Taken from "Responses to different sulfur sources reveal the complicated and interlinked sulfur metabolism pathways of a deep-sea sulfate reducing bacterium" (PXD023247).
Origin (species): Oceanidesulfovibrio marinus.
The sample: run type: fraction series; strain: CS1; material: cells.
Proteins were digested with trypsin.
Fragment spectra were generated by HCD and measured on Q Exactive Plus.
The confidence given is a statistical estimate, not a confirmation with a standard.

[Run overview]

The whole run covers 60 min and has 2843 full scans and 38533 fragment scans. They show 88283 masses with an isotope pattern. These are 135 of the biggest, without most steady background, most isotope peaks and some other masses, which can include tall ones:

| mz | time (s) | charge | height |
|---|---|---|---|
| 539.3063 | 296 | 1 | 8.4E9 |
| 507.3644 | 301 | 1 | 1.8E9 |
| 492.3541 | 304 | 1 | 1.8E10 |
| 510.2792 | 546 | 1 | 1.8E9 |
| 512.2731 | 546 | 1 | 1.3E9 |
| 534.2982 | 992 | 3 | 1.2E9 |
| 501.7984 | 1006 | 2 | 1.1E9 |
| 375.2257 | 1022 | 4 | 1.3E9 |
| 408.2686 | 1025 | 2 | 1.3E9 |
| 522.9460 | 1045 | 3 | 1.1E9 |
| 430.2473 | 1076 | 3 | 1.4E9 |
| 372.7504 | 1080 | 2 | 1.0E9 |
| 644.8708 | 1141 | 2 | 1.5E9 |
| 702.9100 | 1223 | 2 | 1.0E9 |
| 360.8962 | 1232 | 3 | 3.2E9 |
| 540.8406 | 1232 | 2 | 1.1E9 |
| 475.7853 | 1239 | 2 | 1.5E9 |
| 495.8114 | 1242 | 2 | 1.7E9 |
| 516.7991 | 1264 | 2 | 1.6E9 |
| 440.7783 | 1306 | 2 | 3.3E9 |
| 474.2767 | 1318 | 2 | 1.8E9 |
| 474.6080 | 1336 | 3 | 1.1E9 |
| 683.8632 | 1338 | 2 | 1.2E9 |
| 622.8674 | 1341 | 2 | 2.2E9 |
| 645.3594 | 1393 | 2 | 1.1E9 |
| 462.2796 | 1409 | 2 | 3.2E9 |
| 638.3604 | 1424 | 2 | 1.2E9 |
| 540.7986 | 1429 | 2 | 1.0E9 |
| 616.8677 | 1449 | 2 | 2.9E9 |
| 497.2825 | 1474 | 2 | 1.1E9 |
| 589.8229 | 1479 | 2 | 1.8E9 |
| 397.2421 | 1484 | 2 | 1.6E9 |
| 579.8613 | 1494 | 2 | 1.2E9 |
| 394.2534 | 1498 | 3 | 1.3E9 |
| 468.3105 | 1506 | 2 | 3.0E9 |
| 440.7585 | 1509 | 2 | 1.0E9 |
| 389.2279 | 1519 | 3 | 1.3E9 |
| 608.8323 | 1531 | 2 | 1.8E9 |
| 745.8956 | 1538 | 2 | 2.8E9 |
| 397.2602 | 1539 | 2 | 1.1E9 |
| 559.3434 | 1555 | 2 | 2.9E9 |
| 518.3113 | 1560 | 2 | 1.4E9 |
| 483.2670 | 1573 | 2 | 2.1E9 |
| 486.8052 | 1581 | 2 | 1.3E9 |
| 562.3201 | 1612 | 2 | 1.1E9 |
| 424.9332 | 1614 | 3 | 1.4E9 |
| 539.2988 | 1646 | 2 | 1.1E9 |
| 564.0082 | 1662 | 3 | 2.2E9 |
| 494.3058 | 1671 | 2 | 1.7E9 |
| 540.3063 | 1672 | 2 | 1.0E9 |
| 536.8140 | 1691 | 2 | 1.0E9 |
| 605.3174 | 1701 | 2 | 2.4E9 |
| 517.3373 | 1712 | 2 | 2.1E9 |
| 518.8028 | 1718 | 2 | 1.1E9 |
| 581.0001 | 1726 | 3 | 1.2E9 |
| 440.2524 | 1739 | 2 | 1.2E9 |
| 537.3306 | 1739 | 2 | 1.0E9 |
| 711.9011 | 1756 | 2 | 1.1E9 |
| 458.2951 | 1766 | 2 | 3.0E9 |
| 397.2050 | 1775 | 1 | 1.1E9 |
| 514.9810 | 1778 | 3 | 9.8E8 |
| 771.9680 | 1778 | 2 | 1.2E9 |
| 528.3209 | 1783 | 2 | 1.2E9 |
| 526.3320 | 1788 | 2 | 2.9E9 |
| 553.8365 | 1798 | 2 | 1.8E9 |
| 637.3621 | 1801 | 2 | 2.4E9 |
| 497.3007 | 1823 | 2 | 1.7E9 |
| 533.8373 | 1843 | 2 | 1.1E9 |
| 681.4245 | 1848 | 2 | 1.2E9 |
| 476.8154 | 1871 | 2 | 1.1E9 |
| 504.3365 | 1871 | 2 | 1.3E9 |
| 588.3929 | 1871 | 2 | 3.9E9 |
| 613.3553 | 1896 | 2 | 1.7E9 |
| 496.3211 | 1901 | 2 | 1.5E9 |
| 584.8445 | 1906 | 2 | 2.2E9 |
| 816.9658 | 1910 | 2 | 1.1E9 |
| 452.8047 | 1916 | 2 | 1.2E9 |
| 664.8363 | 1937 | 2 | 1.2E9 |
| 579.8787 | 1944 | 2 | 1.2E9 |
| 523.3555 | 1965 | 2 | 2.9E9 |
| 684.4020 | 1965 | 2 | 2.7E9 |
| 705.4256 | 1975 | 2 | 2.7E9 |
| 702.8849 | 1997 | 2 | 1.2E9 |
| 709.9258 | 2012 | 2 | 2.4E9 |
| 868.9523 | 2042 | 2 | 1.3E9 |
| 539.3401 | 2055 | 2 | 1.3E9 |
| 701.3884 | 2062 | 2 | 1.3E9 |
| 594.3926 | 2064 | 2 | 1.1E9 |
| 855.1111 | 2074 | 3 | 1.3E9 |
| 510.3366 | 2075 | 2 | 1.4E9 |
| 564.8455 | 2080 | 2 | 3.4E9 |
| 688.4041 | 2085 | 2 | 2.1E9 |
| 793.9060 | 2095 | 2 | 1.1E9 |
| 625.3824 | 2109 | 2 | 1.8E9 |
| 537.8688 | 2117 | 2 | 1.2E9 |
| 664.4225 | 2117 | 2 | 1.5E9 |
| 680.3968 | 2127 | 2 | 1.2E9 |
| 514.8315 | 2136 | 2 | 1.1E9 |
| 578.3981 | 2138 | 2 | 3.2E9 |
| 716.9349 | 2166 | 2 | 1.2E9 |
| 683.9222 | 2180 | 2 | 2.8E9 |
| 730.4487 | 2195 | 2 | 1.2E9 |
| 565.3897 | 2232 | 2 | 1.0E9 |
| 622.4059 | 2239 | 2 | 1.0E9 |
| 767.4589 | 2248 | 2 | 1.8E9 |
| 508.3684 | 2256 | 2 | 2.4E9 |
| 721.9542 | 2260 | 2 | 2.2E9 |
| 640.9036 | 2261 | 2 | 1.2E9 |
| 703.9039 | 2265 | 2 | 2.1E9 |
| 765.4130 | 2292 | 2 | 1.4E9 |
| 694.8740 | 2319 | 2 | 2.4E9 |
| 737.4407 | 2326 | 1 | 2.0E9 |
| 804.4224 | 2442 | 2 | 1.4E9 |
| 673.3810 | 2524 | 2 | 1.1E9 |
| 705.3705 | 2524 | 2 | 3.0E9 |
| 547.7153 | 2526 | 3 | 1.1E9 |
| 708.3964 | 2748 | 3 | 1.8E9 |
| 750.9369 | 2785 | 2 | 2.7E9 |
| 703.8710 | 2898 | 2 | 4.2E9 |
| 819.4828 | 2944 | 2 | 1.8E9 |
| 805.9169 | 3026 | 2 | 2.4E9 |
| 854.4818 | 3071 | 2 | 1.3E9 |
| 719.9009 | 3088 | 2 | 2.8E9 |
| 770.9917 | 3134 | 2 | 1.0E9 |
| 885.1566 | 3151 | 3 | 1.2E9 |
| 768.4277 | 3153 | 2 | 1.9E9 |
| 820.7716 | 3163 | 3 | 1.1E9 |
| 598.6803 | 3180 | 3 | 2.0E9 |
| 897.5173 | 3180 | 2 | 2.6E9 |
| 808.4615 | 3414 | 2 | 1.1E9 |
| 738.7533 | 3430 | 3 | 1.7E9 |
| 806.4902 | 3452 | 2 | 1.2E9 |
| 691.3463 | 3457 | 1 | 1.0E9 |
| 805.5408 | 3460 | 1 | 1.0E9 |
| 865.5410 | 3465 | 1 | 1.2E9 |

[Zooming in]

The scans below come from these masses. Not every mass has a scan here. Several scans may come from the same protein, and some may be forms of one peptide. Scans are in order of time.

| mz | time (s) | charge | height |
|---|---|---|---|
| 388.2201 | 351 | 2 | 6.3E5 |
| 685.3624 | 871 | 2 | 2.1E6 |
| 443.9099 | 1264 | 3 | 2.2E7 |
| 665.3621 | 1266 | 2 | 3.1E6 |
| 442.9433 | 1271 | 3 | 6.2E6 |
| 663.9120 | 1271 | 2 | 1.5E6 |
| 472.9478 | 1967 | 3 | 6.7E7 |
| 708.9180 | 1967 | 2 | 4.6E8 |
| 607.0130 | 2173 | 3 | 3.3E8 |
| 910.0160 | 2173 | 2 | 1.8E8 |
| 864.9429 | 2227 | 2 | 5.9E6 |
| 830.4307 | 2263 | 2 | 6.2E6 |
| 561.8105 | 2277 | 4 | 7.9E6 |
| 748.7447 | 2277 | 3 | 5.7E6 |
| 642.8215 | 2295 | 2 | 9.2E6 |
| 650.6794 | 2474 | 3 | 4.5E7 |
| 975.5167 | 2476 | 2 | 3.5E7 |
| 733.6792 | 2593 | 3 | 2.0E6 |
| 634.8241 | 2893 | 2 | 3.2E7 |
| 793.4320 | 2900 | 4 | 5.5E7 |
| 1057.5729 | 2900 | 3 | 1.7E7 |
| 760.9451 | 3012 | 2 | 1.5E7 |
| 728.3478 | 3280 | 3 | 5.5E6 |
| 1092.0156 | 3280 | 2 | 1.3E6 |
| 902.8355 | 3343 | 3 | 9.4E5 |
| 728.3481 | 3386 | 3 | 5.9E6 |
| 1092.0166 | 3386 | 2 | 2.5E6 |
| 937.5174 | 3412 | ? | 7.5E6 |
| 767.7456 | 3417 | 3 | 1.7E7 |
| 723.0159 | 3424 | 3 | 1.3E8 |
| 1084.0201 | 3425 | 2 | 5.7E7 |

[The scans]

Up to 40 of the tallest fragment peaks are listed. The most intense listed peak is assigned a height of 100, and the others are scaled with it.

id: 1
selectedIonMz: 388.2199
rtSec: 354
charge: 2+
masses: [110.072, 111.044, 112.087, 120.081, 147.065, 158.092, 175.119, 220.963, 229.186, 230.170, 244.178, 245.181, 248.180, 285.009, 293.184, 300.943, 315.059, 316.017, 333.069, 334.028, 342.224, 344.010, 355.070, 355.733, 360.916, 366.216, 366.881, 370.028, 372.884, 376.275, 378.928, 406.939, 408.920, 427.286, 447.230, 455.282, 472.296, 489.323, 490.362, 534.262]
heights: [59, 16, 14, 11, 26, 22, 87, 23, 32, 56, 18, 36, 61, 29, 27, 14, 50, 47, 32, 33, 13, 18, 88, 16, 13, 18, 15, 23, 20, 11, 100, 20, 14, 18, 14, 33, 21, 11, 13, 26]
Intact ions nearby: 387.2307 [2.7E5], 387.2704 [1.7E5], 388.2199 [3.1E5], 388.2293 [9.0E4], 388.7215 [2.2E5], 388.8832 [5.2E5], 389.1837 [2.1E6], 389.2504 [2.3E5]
What it could be: unknown

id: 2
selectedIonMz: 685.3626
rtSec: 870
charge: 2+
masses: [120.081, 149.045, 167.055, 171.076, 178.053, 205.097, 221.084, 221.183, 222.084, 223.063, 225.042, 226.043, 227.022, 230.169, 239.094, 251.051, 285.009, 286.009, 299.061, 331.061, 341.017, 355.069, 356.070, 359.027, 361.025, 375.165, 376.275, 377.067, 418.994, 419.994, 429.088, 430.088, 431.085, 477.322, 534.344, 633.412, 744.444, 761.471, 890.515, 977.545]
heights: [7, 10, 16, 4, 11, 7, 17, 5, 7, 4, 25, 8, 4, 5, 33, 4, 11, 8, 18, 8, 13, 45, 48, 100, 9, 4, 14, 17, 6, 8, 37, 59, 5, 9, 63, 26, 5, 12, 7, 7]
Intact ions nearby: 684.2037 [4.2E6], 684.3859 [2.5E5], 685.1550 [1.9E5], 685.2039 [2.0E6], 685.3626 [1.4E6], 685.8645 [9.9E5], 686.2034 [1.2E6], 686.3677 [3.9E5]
What it could be: {"FGSTSEQVGTK(+229.16)": 0.99}
Peak assignments: imm. F (120.081), b2 (205.097), cleaved tag (230.169), b4-H2O (375.165), y1 (376.275), y2 (477.322), y3 (534.344), y4 (633.412), y5-NH3 (744.444), y5 (761.471), y6 (890.515), y7 (977.545)

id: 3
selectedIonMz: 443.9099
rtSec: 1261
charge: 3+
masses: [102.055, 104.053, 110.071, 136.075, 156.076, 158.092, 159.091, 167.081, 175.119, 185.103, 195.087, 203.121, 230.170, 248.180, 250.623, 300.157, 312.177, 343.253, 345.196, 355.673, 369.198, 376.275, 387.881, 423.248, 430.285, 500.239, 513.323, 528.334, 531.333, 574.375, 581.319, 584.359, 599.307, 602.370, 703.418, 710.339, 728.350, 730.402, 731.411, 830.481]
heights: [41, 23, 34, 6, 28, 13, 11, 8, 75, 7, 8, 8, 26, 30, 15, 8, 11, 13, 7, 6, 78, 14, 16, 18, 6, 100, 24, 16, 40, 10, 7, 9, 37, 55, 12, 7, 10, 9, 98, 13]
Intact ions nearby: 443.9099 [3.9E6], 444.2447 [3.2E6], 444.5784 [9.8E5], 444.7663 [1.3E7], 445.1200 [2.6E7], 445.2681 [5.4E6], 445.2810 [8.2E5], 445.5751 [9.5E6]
What it could be: {"(+229.16)-LTSAEVMGHR": 0.99}
Peak assignments: imm. E (102.055), imm. M (104.053), imm. H (110.071), y1-NH3 (158.092), y1 (175.119), y3²⁺ (185.103), int GH (195.087), cleaved tag (230.170), y4²⁺ (250.623), y5²⁺ (300.157), y2 (312.177), b1 (343.253), y6-H2O²⁺ (355.673), y3 (369.198), y4 (500.239), b3-H2O (513.323), b3 (531.333), a4 (574.375), b4-H2O (584.359), y5 (599.307), b4 (602.370), a5 (703.418), y6-H2O (710.339), y6 (728.350), b5 (731.411), b6 (830.481)

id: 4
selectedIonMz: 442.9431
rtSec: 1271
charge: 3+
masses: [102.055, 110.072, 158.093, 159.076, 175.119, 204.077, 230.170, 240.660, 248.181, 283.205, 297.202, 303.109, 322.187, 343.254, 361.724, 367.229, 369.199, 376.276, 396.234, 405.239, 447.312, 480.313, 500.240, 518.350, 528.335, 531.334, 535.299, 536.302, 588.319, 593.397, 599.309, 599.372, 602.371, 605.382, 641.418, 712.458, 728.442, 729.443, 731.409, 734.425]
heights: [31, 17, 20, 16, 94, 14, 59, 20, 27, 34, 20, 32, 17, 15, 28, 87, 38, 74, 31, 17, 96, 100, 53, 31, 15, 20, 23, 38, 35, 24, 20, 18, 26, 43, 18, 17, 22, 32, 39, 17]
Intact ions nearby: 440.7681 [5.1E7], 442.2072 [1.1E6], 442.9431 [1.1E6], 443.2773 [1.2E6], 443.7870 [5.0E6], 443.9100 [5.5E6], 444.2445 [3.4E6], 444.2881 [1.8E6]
What it could be: {"(+229.16)-HLLESAAK(+229.16)": 0.99}
Peak assignments: imm. E (102.055), imm. H (110.072), int SA (159.076), cleaved tag (230.170), b2²⁺ (240.660), b3²⁺ (297.202), b4²⁺ (361.724), b1 (367.229), y1 (376.276), b5-H2O²⁺ (396.234), b5²⁺ (405.239), y2 (447.312), b2 (480.313), y3 (518.350), b3 (593.397), y4 (605.382), y5 (734.425)

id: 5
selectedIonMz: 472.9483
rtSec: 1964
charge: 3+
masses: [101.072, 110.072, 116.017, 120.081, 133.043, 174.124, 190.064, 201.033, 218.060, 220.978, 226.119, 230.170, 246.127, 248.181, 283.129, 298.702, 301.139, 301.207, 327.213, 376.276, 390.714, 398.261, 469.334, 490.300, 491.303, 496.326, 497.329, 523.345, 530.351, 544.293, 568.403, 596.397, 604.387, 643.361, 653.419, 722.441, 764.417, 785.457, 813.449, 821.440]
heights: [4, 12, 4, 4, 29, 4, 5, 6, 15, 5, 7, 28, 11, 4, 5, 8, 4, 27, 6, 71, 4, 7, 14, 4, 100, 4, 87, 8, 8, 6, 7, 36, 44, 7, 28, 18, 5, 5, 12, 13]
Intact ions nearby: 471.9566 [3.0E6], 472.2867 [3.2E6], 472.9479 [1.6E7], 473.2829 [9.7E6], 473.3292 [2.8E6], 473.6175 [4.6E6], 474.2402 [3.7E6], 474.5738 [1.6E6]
What it could be: {"(+229.16)-APVVGC(+57.02)LDK(+229.16)": 0.99}
Peak assignments: imm. C(cam) (133.043), int GC(+57.02)-CO (190.064), int GC(+57.02) (218.060), cleaved tag (230.170), b1 (301.207), y1 (376.276), b2 (398.261), a3 (469.334), y2 (491.303), b3 (497.329), a4 (568.403), b4 (596.397), y3 (604.387), b5 (653.419), y4 (764.417), a6 (785.457), b6 (813.449), y5 (821.440)

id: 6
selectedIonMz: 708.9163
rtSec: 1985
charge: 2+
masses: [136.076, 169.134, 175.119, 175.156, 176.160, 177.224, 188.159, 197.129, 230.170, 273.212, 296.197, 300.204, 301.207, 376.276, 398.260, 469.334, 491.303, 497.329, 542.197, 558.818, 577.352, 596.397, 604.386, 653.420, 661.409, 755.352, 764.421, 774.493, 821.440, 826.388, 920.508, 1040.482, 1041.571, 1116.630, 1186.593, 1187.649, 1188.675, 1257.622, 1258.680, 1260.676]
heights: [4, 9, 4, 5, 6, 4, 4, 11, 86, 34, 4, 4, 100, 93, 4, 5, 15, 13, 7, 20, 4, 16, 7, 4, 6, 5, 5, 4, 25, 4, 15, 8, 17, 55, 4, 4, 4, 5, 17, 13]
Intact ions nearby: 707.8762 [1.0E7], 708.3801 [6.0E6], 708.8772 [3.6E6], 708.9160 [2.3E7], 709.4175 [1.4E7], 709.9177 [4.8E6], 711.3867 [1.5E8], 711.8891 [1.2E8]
Same neutral mass as scan 5, in a different charge state and at about the same time. Recurring here: that scan's b3, b4, b5, y1, y2, y3, y4 and y5.
What it could be: {"(+229.16)-APVVGC(+57.02)LDK(+229.16)": 0.99}
Peak assignments: int PV-CO (169.134), int PV (197.129), cleaved tag (230.170), a1 (273.212), int PVV (296.197), b1 (301.207), y1 (376.276), b2 (398.260), a3 (469.334), y2 (491.303), b3 (497.329), y8²⁺ (558.818), b4 (596.397), y3 (604.386), b5 (653.420), y4 (764.421), y5 (821.440), y6 (920.508), y8 (1116.630)

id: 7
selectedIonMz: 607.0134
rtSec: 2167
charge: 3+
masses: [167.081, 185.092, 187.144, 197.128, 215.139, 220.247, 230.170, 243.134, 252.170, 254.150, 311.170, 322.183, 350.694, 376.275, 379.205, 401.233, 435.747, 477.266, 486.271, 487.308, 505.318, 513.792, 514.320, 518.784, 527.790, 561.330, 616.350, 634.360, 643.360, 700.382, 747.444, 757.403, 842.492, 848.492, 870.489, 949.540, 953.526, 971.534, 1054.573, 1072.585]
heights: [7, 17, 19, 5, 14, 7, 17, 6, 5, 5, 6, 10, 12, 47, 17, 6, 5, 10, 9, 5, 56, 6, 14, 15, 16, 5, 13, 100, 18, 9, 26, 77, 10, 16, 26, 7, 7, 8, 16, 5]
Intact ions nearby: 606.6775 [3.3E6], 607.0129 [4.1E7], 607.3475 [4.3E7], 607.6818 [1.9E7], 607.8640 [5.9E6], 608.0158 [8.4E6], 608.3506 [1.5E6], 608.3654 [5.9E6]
What it could be: {"(+229.16)-GNIEGGLTTIEEK(+229.16)": 0.99}
Peak assignments: int LT-CO (187.144), int LT-H2O (197.128), int LT (215.139), cleaved tag (230.170), int IE (243.134), y1 (376.275), b2 (401.233), y2-H2O (487.308), y2 (505.318), b3 (514.320), y3-H2O (616.350), y3 (634.360), b4 (643.360), b5 (700.382), y4 (747.444), b6 (757.403), a7 (842.492), y5 (848.492), b7 (870.489), y6 (949.540), b8-H2O (953.526), b8 (971.534), b9-H2O (1054.573), b9 (1072.585)

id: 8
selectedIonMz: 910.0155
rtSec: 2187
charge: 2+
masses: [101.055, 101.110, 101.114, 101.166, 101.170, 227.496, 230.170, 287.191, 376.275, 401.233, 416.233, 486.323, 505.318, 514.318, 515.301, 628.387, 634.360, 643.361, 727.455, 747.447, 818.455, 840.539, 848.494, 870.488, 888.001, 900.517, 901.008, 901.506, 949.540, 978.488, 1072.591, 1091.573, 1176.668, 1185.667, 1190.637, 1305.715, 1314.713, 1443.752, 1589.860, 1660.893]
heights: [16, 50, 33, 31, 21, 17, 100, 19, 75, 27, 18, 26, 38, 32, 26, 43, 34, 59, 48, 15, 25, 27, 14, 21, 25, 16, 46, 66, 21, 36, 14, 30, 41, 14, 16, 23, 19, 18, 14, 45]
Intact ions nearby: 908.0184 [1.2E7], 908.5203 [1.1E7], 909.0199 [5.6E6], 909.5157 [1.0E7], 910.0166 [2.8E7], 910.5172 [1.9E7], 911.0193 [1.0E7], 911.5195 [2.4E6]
Same neutral mass as scan 7, at another charge and at about the same time. The peaks in common include that scan's b7, b9, y1, y2, y3, y4, y5 and y6.
What it could be: {"(+229.16)-GNIEGGLTTIEEK(+229.16)": 0.99}
Peak assignments: cleaved tag (230.170), b1 (287.191), y1 (376.275), b2 (401.233), a3 (486.323), y2 (505.318), b3 (514.318), y3 (634.360), b4 (643.361), y4 (747.447), y5 (848.494), b7 (870.488), p-H2O²⁺ (901.008), p-NH3²⁺ (901.506), y6 (949.540), b9 (1072.591), y9 (1176.668), b10 (1185.667), y10 (1305.715), b11 (1314.713), b12 (1443.752)

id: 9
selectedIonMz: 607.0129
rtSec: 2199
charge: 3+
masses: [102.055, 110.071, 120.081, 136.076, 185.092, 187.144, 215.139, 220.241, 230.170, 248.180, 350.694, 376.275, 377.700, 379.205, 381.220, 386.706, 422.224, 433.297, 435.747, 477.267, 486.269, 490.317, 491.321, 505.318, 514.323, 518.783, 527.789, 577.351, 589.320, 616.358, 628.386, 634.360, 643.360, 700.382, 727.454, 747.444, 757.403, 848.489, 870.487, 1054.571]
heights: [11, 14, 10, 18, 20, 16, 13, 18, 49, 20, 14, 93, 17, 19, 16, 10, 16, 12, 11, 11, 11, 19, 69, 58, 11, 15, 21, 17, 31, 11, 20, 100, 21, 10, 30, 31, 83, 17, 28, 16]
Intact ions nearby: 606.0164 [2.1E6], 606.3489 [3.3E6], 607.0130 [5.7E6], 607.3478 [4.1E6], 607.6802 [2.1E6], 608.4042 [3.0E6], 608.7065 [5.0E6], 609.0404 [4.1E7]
Same neutral mass as scan 8, in a different charge state and at about the same time. Recurring here: scan 8's b3, b4, b7, y1, y2, y3, y4 and y5.
What it could be: {"(+229.16)-GNIEGGLTTIEEK(+229.16)": 0.99}
Peak assignments: imm. E (102.055), int LT-CO (187.144), int LT (215.139), cleaved tag (230.170), y1 (376.275), y2 (505.318), b3 (514.323), y3 (634.360), b4 (643.360), b5 (700.382), y4 (747.444), b6 (757.403), y5 (848.489), b7 (870.487), b9-H2O (1054.571)

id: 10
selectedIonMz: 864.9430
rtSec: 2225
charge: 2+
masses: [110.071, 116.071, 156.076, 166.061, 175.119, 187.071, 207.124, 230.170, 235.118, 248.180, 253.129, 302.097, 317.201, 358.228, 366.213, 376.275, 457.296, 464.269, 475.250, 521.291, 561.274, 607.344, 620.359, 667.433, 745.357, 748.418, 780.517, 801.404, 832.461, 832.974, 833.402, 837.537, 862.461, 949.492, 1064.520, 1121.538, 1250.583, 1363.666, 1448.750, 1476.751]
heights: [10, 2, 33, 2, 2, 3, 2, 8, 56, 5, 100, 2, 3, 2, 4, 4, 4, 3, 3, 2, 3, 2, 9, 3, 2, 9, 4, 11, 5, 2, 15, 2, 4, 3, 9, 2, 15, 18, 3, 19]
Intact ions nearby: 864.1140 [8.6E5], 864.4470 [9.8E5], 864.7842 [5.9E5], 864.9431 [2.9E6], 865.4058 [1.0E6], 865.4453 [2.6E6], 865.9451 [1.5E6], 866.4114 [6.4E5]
What it could be: {"(+229.16)-SFGVQNSDGELLPH": 0.99}
Peak assignments: imm. H (110.071), y1 (156.076), int GE (187.071), cleaved tag (230.170), y2-H2O (235.118), y2 (253.129), int DGE (302.097), b1 (317.201), y3 (366.213), b2 (464.269), b3 (521.291), b4 (620.359), b5 (748.418), b6 (862.461), b7 (949.492), b8 (1064.520), b9 (1121.538), b10 (1250.583), b11 (1363.666), a12 (1448.750), b12 (1476.751)

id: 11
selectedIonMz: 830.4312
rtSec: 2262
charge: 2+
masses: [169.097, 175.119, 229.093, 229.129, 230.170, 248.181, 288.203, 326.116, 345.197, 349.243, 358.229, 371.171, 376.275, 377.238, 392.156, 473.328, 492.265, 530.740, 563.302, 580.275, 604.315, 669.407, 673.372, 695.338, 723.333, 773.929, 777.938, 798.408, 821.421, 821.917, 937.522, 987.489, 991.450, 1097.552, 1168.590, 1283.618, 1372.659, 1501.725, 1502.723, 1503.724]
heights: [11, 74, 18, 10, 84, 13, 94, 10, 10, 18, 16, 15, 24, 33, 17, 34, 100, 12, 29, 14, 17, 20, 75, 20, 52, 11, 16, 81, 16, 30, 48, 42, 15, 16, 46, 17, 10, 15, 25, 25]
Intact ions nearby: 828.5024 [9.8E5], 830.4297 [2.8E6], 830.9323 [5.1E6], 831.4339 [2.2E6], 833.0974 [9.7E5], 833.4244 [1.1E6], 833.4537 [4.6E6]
What it could be: {"(+229.16)-QSLDPENFPDIR": 0.90}
Peak assignments: y1 (175.119), cleaved tag (230.170), y2 (288.203), b1 (358.229), b4 (673.372), p-H2O²⁺ (821.421), p-NH3²⁺ (821.917), y8 (987.489), b10 (1372.659)

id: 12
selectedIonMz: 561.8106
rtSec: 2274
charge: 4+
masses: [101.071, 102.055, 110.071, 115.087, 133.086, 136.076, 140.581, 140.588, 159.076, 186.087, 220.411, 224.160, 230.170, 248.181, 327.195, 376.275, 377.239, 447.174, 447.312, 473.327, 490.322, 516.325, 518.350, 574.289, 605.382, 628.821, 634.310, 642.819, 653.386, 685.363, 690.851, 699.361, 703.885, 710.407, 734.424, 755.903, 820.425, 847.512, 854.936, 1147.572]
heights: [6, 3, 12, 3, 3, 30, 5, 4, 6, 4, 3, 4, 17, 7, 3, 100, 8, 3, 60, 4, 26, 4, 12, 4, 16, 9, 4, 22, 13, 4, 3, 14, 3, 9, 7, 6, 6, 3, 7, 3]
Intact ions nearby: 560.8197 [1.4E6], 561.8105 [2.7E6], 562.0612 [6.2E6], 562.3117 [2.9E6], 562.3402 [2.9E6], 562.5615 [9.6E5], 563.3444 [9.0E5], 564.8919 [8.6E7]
Against scan 4, this peptide measures about 917.41 Da heavier. Recurring here: scan 4's y1, y2, y3, y4 and y5. Moved by the same mass, divided by the ion's charge: that scan's b2²⁺ to 699.361 (b10²⁺ here), b3²⁺ to 755.903 (b11²⁺ here), b4²⁺ to 820.425 (b12²⁺ here).
What it could be: {"(+229.16)-FLYGQN(+0.98)GHHLLESAAK(+229.16)": 0.95}
Peak assignments: imm. Q (101.071), imm. E (102.055), imm. H (110.071), imm. Y (136.076), int SA (159.076), int GQ (186.087), y2²⁺ (224.160), cleaved tag (230.170), y1 (376.275), b1 (377.239), int N(+0.98)GHH (447.174), y2 (447.312), b2 (490.322), y3 (518.350), b8²⁺ (574.289), y4 (605.382), b9-NH3²⁺ (634.310), b9²⁺ (642.819), b3 (653.386), b10-NH3²⁺ (690.851), b10²⁺ (699.361), y11²⁺ (703.885), b4 (710.407), y5 (734.424), b11²⁺ (755.903), b12²⁺ (820.425), y6 (847.512), b13-H2O²⁺ (854.936), b8 (1147.572)

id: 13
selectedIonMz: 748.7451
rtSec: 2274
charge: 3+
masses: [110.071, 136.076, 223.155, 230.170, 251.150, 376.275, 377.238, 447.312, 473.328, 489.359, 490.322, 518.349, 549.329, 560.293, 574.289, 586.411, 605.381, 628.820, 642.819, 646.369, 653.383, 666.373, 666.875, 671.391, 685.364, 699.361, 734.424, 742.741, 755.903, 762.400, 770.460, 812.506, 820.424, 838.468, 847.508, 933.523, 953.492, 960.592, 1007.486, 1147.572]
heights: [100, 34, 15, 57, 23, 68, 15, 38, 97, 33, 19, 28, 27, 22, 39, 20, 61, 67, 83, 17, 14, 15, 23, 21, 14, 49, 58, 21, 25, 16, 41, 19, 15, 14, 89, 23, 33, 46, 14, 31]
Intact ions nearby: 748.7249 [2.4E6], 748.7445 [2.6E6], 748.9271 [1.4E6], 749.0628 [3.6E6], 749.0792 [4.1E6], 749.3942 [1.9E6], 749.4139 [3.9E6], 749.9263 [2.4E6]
The same neutral mass as scan 12, at another charge and at about the same time. Recurring here: that scan's b11²⁺, b12²⁺, y1, y2, y3, y4, y5 and y6.
What it could be: {"(+229.16)-FLYGQN(+0.98)GHHLLESAAK(+229.16)": 0.99}
Peak assignments: imm. H (110.071), imm. Y (136.076), int HL-CO (223.155), cleaved tag (230.170), int HL (251.150), y1 (376.275), b1 (377.238), y2 (447.312), b2 (490.322), y3 (518.349), y8²⁺ (549.329), b8²⁺ (574.289), y4 (605.381), b9²⁺ (642.819), y10²⁺ (646.369), b3 (653.383), b10²⁺ (699.361), y5 (734.424), p-H2O³⁺ (742.741), b11²⁺ (755.903), b12²⁺ (820.424), b5 (838.468), y6 (847.508), b6 (953.492), y7 (960.592), b8 (1147.572)

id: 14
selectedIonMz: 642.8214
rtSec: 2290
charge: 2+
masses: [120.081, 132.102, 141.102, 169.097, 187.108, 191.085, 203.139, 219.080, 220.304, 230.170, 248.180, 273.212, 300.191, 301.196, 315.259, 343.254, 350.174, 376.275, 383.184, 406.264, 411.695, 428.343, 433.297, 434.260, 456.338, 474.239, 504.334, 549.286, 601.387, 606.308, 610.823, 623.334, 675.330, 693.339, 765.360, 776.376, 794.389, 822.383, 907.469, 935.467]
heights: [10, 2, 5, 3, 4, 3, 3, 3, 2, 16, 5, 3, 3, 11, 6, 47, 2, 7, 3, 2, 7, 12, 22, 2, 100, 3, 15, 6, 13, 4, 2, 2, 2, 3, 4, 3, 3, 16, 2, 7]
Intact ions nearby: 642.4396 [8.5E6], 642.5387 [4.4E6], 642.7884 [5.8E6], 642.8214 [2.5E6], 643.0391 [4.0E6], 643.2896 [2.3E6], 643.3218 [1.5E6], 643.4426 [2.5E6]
What it could be: {"(+229.16)-EDYQGLM(+15.99)AL": 0.90}
Peak assignments: y1 (132.102), y2 (203.139), cleaved tag (230.170), y3 (350.174), b2 (474.239), p-CH4SO²⁺ (610.823), b4 (765.360), a5 (794.389), b5 (822.383), a6 (907.469), b6 (935.467)

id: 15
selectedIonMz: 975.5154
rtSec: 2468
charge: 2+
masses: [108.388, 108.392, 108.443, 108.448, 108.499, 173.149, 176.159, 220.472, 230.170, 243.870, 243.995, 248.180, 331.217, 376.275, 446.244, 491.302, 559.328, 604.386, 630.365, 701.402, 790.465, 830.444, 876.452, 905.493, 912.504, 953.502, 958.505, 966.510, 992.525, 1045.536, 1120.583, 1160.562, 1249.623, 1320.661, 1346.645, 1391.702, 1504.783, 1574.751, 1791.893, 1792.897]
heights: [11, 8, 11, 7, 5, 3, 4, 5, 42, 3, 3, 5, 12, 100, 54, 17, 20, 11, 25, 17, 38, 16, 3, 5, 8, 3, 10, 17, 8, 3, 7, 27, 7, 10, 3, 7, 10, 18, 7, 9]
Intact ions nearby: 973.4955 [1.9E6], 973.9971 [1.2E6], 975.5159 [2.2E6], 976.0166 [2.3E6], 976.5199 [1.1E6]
What it could be: {"(+229.16)-TDLAAEQSDWLDK(+229.16)": 0.99}
Peak assignments: cleaved tag (230.170), b1 (331.217), y1 (376.275), b2 (446.244), y2 (491.302), b3 (559.328), y3 (604.386), b4 (630.365), b5 (701.402), y4 (790.465), b6 (830.444), y5 (905.493), b7 (958.505), p-H2O²⁺ (966.510), y6 (992.525), b8 (1045.536), y7 (1120.583), b9 (1160.562), y8 (1249.623), y9 (1320.661), b10 (1346.645), y10 (1391.702), y11 (1504.783), b12 (1574.751)

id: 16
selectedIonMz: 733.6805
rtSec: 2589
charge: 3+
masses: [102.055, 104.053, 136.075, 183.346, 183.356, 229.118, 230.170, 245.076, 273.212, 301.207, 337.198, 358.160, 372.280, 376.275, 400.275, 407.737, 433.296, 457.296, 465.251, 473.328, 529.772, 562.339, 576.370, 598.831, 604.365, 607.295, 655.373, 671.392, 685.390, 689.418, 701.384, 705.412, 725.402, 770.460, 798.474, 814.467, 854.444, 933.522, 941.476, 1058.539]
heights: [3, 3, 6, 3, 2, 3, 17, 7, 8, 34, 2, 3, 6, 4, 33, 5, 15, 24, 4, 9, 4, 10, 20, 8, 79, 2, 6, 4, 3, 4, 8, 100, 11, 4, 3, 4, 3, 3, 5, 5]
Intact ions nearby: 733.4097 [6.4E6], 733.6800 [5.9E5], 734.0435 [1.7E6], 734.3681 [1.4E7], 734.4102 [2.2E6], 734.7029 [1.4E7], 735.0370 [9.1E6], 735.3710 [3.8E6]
What it could be: {"(+229.16)-EM(+15.99)TPDEAGDSLLEM(+15.99)MLR": 0.30, "(+229.16)-EM(+15.99)TPDEAGDSLLEMM(+15.99)LR": 0.30}
Peak assignments (top candidate): imm. E (102.055), imm. M (104.053), cleaved tag (230.170), b3 (607.295)
Probably co-isolated: (+229.16)-AM(+15.99)GPVIDEMASEYEGK(+229.16)/3 at m/z 734.37, with y1 (376.275), y2 (433.296), y3 (562.339), b5 (701.384), y4 (725.402), b6 (814.467), y5 (854.444), y6 (941.476), b8 (1058.539)

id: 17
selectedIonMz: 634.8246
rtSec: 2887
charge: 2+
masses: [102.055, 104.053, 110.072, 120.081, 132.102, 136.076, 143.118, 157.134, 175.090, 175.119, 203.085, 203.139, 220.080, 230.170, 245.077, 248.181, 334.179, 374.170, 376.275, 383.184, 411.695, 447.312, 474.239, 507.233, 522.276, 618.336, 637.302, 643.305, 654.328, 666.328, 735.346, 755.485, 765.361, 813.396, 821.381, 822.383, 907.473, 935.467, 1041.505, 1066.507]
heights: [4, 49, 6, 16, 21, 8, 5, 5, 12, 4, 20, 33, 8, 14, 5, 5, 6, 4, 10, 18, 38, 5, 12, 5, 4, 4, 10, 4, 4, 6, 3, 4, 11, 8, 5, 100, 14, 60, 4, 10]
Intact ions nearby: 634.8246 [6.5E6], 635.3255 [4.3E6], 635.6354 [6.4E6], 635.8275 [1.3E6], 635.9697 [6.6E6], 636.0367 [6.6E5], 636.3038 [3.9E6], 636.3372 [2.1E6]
Relative to scan 14, the neutral mass is about 15.99 Da lighter. Recurring here: that scan's b2, b4, b5, b6, y1 and y2. Shifted by that mass: scan 14's y3 to 334.179.
What it could be: {"(+229.16)-EDYQGLMAL": 0.99}
Peak assignments: imm. E (102.055), imm. M (104.053), y1 (132.102), imm. Y (136.076), int MA-CO (175.090), int MA (203.085), y2 (203.139), cleaved tag (230.170), y3 (334.179), b2 (474.239), b3 (637.302), b4 (765.361), b5 (822.383), a6 (907.473), b6 (935.467), b7 (1066.507)

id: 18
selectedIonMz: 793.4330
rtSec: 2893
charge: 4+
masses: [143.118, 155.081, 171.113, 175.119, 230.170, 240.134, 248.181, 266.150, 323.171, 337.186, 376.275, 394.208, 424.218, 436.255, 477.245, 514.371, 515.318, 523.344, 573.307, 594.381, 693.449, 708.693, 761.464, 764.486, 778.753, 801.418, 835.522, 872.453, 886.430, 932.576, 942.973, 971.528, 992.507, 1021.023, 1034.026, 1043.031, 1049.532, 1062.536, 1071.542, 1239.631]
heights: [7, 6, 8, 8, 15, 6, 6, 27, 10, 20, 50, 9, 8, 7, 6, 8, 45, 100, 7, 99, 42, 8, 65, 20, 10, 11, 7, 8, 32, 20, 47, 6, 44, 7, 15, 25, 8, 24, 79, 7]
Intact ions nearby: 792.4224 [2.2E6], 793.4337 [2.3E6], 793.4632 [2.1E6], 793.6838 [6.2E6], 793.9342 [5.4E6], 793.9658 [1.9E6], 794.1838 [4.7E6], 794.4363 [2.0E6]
What it could be: {"(+229.16)-VEDLDAVQEEREELVTGPPAAVAFK(+229.16)": 0.99}
Peak assignments: int AV-CO (143.118), int GP (155.081), int AV (171.113), cleaved tag (230.170), int PAA (240.134), int PPA (266.150), int GPPA (323.171), int PPAA (337.186), y1 (376.275), int PPAAV (436.255), y8²⁺ (515.318), y2 (523.344), b3 (573.307), y3 (594.381), y4 (693.449), y5 (764.486), b5 (801.418), y6 (835.522), b6 (872.453), b13²⁺ (886.430), y7 (932.576), b14²⁺ (942.973), b7 (971.528), b15²⁺ (992.507), b16-H2O²⁺ (1034.026), b16²⁺ (1043.031), b17-H2O²⁺ (1062.536), b17²⁺ (1071.542), b21²⁺ (1239.631)

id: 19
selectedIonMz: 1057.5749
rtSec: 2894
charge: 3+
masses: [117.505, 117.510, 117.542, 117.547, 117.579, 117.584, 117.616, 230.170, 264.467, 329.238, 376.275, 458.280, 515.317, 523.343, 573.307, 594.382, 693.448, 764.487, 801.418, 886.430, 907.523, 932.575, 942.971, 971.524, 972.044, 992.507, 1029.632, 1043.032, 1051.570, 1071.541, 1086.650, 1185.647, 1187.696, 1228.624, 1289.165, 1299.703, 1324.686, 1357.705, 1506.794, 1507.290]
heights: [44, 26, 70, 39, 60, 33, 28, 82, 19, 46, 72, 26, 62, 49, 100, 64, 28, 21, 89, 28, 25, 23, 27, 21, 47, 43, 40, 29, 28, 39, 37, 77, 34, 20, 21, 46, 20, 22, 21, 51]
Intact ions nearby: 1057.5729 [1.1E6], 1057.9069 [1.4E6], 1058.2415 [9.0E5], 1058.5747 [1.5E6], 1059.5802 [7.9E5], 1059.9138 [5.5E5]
The same neutral mass as scan 18, at another charge and at about the same time. The peaks in common include scan 18's b17²⁺, y1, y2, y3, y4, y5, y7 and y8²⁺.
What it could be: {"(+229.16)-VEDLDAVQEEREELVTGPPAAVAFK(+229.16)": 0.99}
Peak assignments: cleaved tag (230.170), b1 (329.238), y1 (376.275), b2 (458.280), y8²⁺ (515.317), y2 (523.343), b3 (573.307), y3 (594.382), y4 (693.448), y5 (764.487), b5 (801.418), b13²⁺ (886.430), y15²⁺ (907.523), y7 (932.575), b14²⁺ (942.971), b7 (971.524), y16²⁺ (972.044), b15²⁺ (992.507), y8 (1029.632), b16²⁺ (1043.032), p-H2O³⁺ (1051.570), b17²⁺ (1071.541), y9 (1086.650), y20²⁺ (1185.647), y10 (1187.696), b9 (1228.624), b22²⁺ (1289.165), y22²⁺ (1299.703), b23²⁺ (1324.686)

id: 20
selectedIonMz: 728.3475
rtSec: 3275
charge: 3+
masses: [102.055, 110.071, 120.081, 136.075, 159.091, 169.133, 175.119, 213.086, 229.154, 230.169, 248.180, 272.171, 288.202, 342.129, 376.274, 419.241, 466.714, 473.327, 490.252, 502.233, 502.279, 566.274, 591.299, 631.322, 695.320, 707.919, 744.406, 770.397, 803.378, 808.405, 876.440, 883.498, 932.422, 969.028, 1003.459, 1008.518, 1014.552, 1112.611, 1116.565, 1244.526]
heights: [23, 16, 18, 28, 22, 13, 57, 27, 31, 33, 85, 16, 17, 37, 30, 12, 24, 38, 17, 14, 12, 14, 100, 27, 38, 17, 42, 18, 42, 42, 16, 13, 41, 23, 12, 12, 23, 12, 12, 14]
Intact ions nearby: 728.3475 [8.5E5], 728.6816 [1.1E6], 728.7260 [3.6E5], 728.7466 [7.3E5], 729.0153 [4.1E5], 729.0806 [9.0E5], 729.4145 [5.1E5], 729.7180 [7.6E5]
What it could be: {"(+229.16)-EMTPDEAGDSLLEM(+15.99)MLR": 0.85, "(+229.16)-EMTPDEAGDSLLEMM(+15.99)LR": 0.15}
Peak assignments (top candidate): imm. E (102.055), y1 (175.119), cleaved tag (230.169), y2 (288.202), int PDE (342.129), y3 (419.241), b2 (490.252), y4-CH4SO (502.279), y4 (566.274), b3 (591.299), y5-CH4SO (631.322), y5 (695.320), y6-CH4SO (744.406), b5 (803.378), y6 (808.405), b6 (932.422), b7 (1003.459), y8 (1008.518), y10-CH4SO (1116.565), b10-H2O (1244.526)

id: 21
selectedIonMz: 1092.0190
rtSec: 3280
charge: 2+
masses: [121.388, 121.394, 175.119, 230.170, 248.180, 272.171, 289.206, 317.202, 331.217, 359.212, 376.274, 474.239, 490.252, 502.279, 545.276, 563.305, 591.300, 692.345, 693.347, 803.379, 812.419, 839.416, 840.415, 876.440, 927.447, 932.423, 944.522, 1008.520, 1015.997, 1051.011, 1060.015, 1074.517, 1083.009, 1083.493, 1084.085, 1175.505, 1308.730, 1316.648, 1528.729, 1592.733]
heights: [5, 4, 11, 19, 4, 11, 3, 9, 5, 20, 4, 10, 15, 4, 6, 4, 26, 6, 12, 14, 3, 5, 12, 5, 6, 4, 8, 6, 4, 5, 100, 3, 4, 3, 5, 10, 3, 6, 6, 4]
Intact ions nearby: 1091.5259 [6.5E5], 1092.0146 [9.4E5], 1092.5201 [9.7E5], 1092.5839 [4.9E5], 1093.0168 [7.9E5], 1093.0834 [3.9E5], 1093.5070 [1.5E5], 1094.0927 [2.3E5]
What it could be: {"(+229.16)-EMTPDEAGDSLLEM(+15.99)MLR": 0.45, "(+229.16)-EMTPDEAGDSLLEMM(+15.99)LR": 0.45}
Peak assignments (top candidate): y1 (175.119), cleaved tag (230.170), a1 (331.217), b1 (359.212), b2 (490.252), y4-CH4SO (502.279), a3 (563.305), b3 (591.300), b5 (803.379), b6 (932.423), y8-CH4SO (944.522), y8 (1008.520), p-CH4SO²⁺ (1060.015), p-H2O²⁺ (1083.009), p-NH3²⁺ (1083.493), b9 (1175.505), y12-CH4SO (1316.648), y14-CH4SO (1528.729), y14 (1592.733)

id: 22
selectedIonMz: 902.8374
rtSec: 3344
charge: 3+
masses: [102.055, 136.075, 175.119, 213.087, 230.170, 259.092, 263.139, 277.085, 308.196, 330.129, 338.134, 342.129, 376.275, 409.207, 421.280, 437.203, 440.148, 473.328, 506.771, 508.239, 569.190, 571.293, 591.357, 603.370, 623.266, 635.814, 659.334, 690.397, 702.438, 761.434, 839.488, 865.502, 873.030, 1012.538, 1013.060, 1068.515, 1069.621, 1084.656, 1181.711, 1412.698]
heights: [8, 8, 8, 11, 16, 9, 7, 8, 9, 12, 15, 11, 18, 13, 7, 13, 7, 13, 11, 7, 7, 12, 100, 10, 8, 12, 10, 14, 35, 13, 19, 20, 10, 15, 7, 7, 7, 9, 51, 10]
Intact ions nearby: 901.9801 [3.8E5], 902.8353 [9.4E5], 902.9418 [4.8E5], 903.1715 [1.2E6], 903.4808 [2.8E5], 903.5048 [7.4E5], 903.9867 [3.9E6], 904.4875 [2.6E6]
What it could be: {"(+229.16)-PYLVYM(+15.99)EEAALPPIIAGQEK(+229.16)": 0.99}
Peak assignments: imm. E (102.055), imm. Y (136.075), cleaved tag (230.170), int EE (259.092), int VY (263.139), int M(+15.99)E (277.085), int LPP (308.196), int EEA (330.129), y1 (376.275), int LPPI (421.280), int YM(+15.99)E (440.148), int YM(+15.99)EE (569.190), y9²⁺ (591.357), b3 (603.370), y4 (690.397), b4 (702.438), y5 (761.434), b5 (865.502), b6 (1012.538), y8 (1084.656), y9 (1181.711), b10 (1412.698)

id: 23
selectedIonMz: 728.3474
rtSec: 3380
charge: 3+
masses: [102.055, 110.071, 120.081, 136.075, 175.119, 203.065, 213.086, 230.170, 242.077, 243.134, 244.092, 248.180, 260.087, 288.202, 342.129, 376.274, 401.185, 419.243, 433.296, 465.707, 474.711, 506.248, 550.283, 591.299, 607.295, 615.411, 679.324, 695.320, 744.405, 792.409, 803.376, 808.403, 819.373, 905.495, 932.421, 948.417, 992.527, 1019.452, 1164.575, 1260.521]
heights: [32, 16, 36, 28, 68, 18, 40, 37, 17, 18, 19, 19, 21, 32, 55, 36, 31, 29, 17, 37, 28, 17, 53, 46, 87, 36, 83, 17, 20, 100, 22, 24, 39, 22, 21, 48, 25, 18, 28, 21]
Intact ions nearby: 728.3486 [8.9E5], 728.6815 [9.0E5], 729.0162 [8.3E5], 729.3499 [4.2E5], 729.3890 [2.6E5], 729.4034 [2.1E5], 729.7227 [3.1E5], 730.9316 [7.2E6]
The same precursor as scan 20, but 2 min later. A modification may sit on another residue here, which would move the fragments between the two sites. Shared peaks include scan 20's y1, y2 and y3.
What it could be: {"(+229.16)-EM(+15.99)TPDEAGDSLLEMMLR": 0.99}
Peak assignments: imm. E (102.055), y1 (175.119), int DS (203.065), int PD (213.086), cleaved tag (230.170), int GDS-H2O (242.077), int LE (243.134), int AGD (244.092), int GDS (260.087), y2 (288.202), int PDE (342.129), y3 (419.243), b2 (506.248), y4 (550.283), b3 (607.295), y5 (679.324), y6 (792.409), b5 (819.373), y7 (905.495), b6 (948.417), y8 (992.527), b7 (1019.452), y10 (1164.575), b10-H2O (1260.521)

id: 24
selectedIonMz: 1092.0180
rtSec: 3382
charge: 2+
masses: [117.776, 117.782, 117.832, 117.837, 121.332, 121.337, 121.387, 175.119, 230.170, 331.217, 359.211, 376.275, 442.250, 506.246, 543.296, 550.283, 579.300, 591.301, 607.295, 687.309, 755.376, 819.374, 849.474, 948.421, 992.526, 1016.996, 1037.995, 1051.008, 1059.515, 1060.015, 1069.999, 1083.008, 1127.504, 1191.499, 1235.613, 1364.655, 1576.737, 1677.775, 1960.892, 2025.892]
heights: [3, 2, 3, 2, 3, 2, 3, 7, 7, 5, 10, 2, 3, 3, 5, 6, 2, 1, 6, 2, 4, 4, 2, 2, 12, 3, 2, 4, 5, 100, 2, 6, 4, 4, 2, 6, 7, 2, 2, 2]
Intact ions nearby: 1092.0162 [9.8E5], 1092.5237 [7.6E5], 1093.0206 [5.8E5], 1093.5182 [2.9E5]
The same neutral mass as scan 23, at another charge and at about the same time. Recurring here: that scan's b2, b3, b5, b6, y1, y4 and y8.
What it could be: {"(+229.16)-EM(+15.99)TPDEAGDSLLEMMLR": 0.99}
Peak assignments: y1 (175.119), cleaved tag (230.170), a1 (331.217), b1 (359.211), b2-CH4SO (442.250), b2 (506.246), b3-CH4SO (543.296), y4 (550.283), a3 (579.300), b3 (607.295), b5-CH4SO (755.376), b5 (819.374), b6 (948.421), y8 (992.526), p-CH4SO²⁺ (1060.015), p-H2O²⁺ (1083.008), b9-CH4SO (1127.504), b9 (1191.499), y11 (1235.613), y12 (1364.655), y14 (1576.737), y15 (1677.775)

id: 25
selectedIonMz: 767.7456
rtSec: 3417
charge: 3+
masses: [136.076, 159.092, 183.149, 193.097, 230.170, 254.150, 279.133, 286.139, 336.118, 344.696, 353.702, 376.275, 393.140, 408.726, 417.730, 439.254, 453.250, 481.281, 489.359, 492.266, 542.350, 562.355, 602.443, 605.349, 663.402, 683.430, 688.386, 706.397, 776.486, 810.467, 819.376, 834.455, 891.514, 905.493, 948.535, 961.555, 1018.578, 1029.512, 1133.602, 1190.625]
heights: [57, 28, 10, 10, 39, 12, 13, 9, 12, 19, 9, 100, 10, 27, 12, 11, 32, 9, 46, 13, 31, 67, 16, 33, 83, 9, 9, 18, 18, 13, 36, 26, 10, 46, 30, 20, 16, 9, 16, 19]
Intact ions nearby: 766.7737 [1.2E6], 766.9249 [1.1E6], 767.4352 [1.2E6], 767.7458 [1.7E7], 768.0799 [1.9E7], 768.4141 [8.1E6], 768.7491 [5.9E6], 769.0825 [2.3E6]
What it could be: {"(+229.16)-DFLTQALDGYGDITWK(+229.16)": 0.99}
Peak assignments: imm. Y (136.076), imm. W (159.092), cleaved tag (230.170), int LDG (286.139), int DGY (336.118), y1 (376.275), int DGYG (393.140), b2 (492.266), y2 (562.355), b3 (605.349), y3 (663.402), b4-H2O (688.386), b4 (706.397), y4 (776.486), b5 (834.455), y5 (891.514), b6 (905.493), y6 (948.535), b7 (1018.578), b8 (1133.602), b9 (1190.625)

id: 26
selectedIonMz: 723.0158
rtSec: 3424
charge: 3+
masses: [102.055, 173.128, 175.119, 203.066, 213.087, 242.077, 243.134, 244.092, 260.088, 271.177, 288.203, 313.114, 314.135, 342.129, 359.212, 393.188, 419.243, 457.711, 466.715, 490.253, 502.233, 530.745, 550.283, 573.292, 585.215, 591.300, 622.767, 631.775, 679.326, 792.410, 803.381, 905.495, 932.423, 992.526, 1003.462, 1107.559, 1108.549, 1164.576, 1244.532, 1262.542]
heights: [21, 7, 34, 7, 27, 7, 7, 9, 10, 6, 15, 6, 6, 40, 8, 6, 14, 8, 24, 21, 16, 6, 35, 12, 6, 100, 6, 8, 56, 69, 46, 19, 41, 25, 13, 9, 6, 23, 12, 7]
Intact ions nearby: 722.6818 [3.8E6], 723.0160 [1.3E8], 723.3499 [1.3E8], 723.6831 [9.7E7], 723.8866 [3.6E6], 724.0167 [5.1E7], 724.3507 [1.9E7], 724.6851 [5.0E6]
Relative to scan 23, this peptide measures about 15.99 Da lighter. Shared peaks include that scan's y2, y3, y4, y5, y6, y7, y8 and y10. Moved by the same mass: that scan's b2 to 490.253, b3 to 591.300, b5 to 803.381, b6 to 932.423, b7 to 1003.462.
What it could be: {"(+229.16)-EMTPDEAGDSLLEMMLR": 0.99}
Peak assignments: imm. E (102.055), y1 (175.119), int DS (203.066), int PD (213.087), int GDS-H2O (242.077), int LE (243.134), int AGD (244.092), int GDS (260.088), y2-NH3 (271.177), y2 (288.203), int TPD (314.135), int PDE (342.129), b1 (359.212), y3 (419.243), b2 (490.253), y4 (550.283), b3-H2O (573.292), int PDEAGD (585.215), b3 (591.300), y5 (679.326), y6 (792.410), b5 (803.381), y7 (905.495), b6 (932.423), y8 (992.526), b7 (1003.462), y9 (1107.559), y10 (1164.576), b10-H2O (1244.532), b10 (1262.542)

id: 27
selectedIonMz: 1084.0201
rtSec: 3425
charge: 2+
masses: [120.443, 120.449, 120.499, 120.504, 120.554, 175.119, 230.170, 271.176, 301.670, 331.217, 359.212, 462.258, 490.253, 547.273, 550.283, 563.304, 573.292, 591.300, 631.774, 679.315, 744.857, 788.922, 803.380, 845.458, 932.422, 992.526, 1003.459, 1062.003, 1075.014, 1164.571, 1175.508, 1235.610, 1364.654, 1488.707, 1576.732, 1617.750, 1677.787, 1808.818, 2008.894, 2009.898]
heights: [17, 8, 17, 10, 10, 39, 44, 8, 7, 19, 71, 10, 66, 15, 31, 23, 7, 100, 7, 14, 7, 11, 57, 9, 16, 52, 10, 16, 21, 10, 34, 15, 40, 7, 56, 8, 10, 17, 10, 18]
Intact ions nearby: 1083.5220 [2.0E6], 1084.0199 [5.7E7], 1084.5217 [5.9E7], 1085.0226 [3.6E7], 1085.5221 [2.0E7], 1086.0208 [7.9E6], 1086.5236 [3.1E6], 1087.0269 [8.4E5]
Same neutral mass as scan 26, in a different charge state and at about the same time. Shared peaks include that scan's b3, b5, b6, b7, y1, y4, y8 and y10.
What it could be: {"(+229.16)-EMTPDEAGDSLLEMMLR": 0.99}
Peak assignments: y1 (175.119), cleaved tag (230.170), y2-NH3 (271.176), a1 (331.217), b1 (359.212), a2 (462.258), b2 (490.253), y4 (550.283), a3 (563.304), b3-H2O (573.292), b3 (591.300), b5 (803.380), b6 (932.422), y8 (992.526), b7 (1003.459), p-H2O²⁺ (1075.014), y10 (1164.571), b9 (1175.508), y11 (1235.610), y12 (1364.654), b12 (1488.707), y14 (1576.732), b13 (1617.750), y15 (1677.787), y16 (1808.818)

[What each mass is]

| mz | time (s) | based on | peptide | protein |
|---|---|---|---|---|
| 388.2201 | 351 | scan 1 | unknown | - |
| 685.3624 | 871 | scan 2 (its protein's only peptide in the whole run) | FGSTSEQVGTK(+229.16) | Isoprenyl transferase (A0A6P1ZPG1) (rests on one peptide) |
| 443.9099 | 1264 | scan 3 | (+229.16)-LTSAEVMGHR | D-galactarate dehydratase (A0A6P1ZDD1) |
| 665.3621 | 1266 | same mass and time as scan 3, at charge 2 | (+229.16)-LTSAEVMGHR | D-galactarate dehydratase (A0A6P1ZDD1) |
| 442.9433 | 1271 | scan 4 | (+229.16)-HLLESAAK(+229.16) | hisB |
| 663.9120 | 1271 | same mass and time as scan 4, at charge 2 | (+229.16)-HLLESAAK(+229.16) | hisB |
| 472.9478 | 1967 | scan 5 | (+229.16)-APVVGC(+57.02)LDK(+229.16) | D-galactarate dehydratase (A0A6P1ZDD1) |
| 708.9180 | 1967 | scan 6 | (+229.16)-APVVGC(+57.02)LDK(+229.16) | D-galactarate dehydratase (A0A6P1ZDD1) |
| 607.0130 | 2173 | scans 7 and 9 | (+229.16)-GNIEGGLTTIEEK(+229.16) | D-galactarate dehydratase (A0A6P1ZDD1) |
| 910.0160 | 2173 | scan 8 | (+229.16)-GNIEGGLTTIEEK(+229.16) | D-galactarate dehydratase (A0A6P1ZDD1) |
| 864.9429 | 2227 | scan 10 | (+229.16)-SFGVQNSDGELLPH | glyS |
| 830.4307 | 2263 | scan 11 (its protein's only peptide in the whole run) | (+229.16)-QSLDPENFPDIR | Sigma-54-dependent Fis family transcriptional regulator (A0A6P1ZGN0) (rests on one peptide) |
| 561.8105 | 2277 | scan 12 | (+229.16)-FLYGQN(+0.98)GHHLLESAAK(+229.16) | hisB |
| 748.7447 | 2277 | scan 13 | (+229.16)-FLYGQN(+0.98)GHHLLESAAK(+229.16) | hisB |
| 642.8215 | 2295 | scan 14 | (+229.16)-EDYQGLM(+15.99)AL | glyS |
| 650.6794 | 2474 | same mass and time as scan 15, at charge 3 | (+229.16)-TDLAAEQSDWLDK(+229.16) | glyS |
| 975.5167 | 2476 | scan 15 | (+229.16)-TDLAAEQSDWLDK(+229.16) | glyS |
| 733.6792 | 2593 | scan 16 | (+229.16)-EM(+15.99)TPDEAGDSLLEM(+15.99)MLR (only a guess) | D-galactarate dehydratase (A0A6P1ZDD1), if the peptide is right |
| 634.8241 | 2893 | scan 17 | (+229.16)-EDYQGLMAL | glyS |
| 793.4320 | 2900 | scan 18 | (+229.16)-VEDLDAVQEEREELVTGPPAAVAFK(+229.16) | glyS |
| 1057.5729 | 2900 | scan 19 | (+229.16)-VEDLDAVQEEREELVTGPPAAVAFK(+229.16) | glyS |
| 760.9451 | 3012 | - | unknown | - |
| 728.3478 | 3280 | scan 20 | (+229.16)-EMTPDEAGDSLLEM(+15.99)MLR (site uncertain) | D-galactarate dehydratase (A0A6P1ZDD1) |
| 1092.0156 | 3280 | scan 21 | (+229.16)-EMTPDEAGDSLLEM(+15.99)MLR (site uncertain) | D-galactarate dehydratase (A0A6P1ZDD1) |
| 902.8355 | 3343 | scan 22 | (+229.16)-PYLVYM(+15.99)EEAALPPIIAGQEK(+229.16) | hisB |
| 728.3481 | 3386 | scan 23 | (+229.16)-EM(+15.99)TPDEAGDSLLEMMLR | D-galactarate dehydratase (A0A6P1ZDD1) |
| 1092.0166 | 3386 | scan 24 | (+229.16)-EM(+15.99)TPDEAGDSLLEMMLR | D-galactarate dehydratase (A0A6P1ZDD1) |
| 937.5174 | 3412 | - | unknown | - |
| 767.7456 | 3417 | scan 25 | (+229.16)-DFLTQALDGYGDITWK(+229.16) | glyS |
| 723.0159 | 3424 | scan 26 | (+229.16)-EMTPDEAGDSLLEMMLR | D-galactarate dehydratase (A0A6P1ZDD1) |
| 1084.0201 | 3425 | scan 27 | (+229.16)-EMTPDEAGDSLLEMMLR | D-galactarate dehydratase (A0A6P1ZDD1) |

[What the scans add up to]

- Scans 3, 5, 6, 7, 8, 9, 20, 21, 23, 24, 26 and 27: 4 peptides of D-galactarate dehydratase (DQK91_14340, A0A6P1ZDD1). These scans cover residues 234-246, 258-266, 344-360 and 366-375 of its 386 residues. Scan 16 may belong here too.
- Scans 4, 12, 13 and 22: 3 peptides of Imidazoleglycerol-phosphate dehydratase (hisB, A0A6P1ZGS3). These scans cover residues 118-137 and 159-174 of its 199 residues.
- Scans 10, 14, 15, 17, 18, 19 and 25: 5 peptides of Glycine--tRNA ligase beta subunit (glyS, A0A6M4X901). These scans cover residues 56-80, 284-297, 333-345, 500-515 and 635-643 of its 693 residues.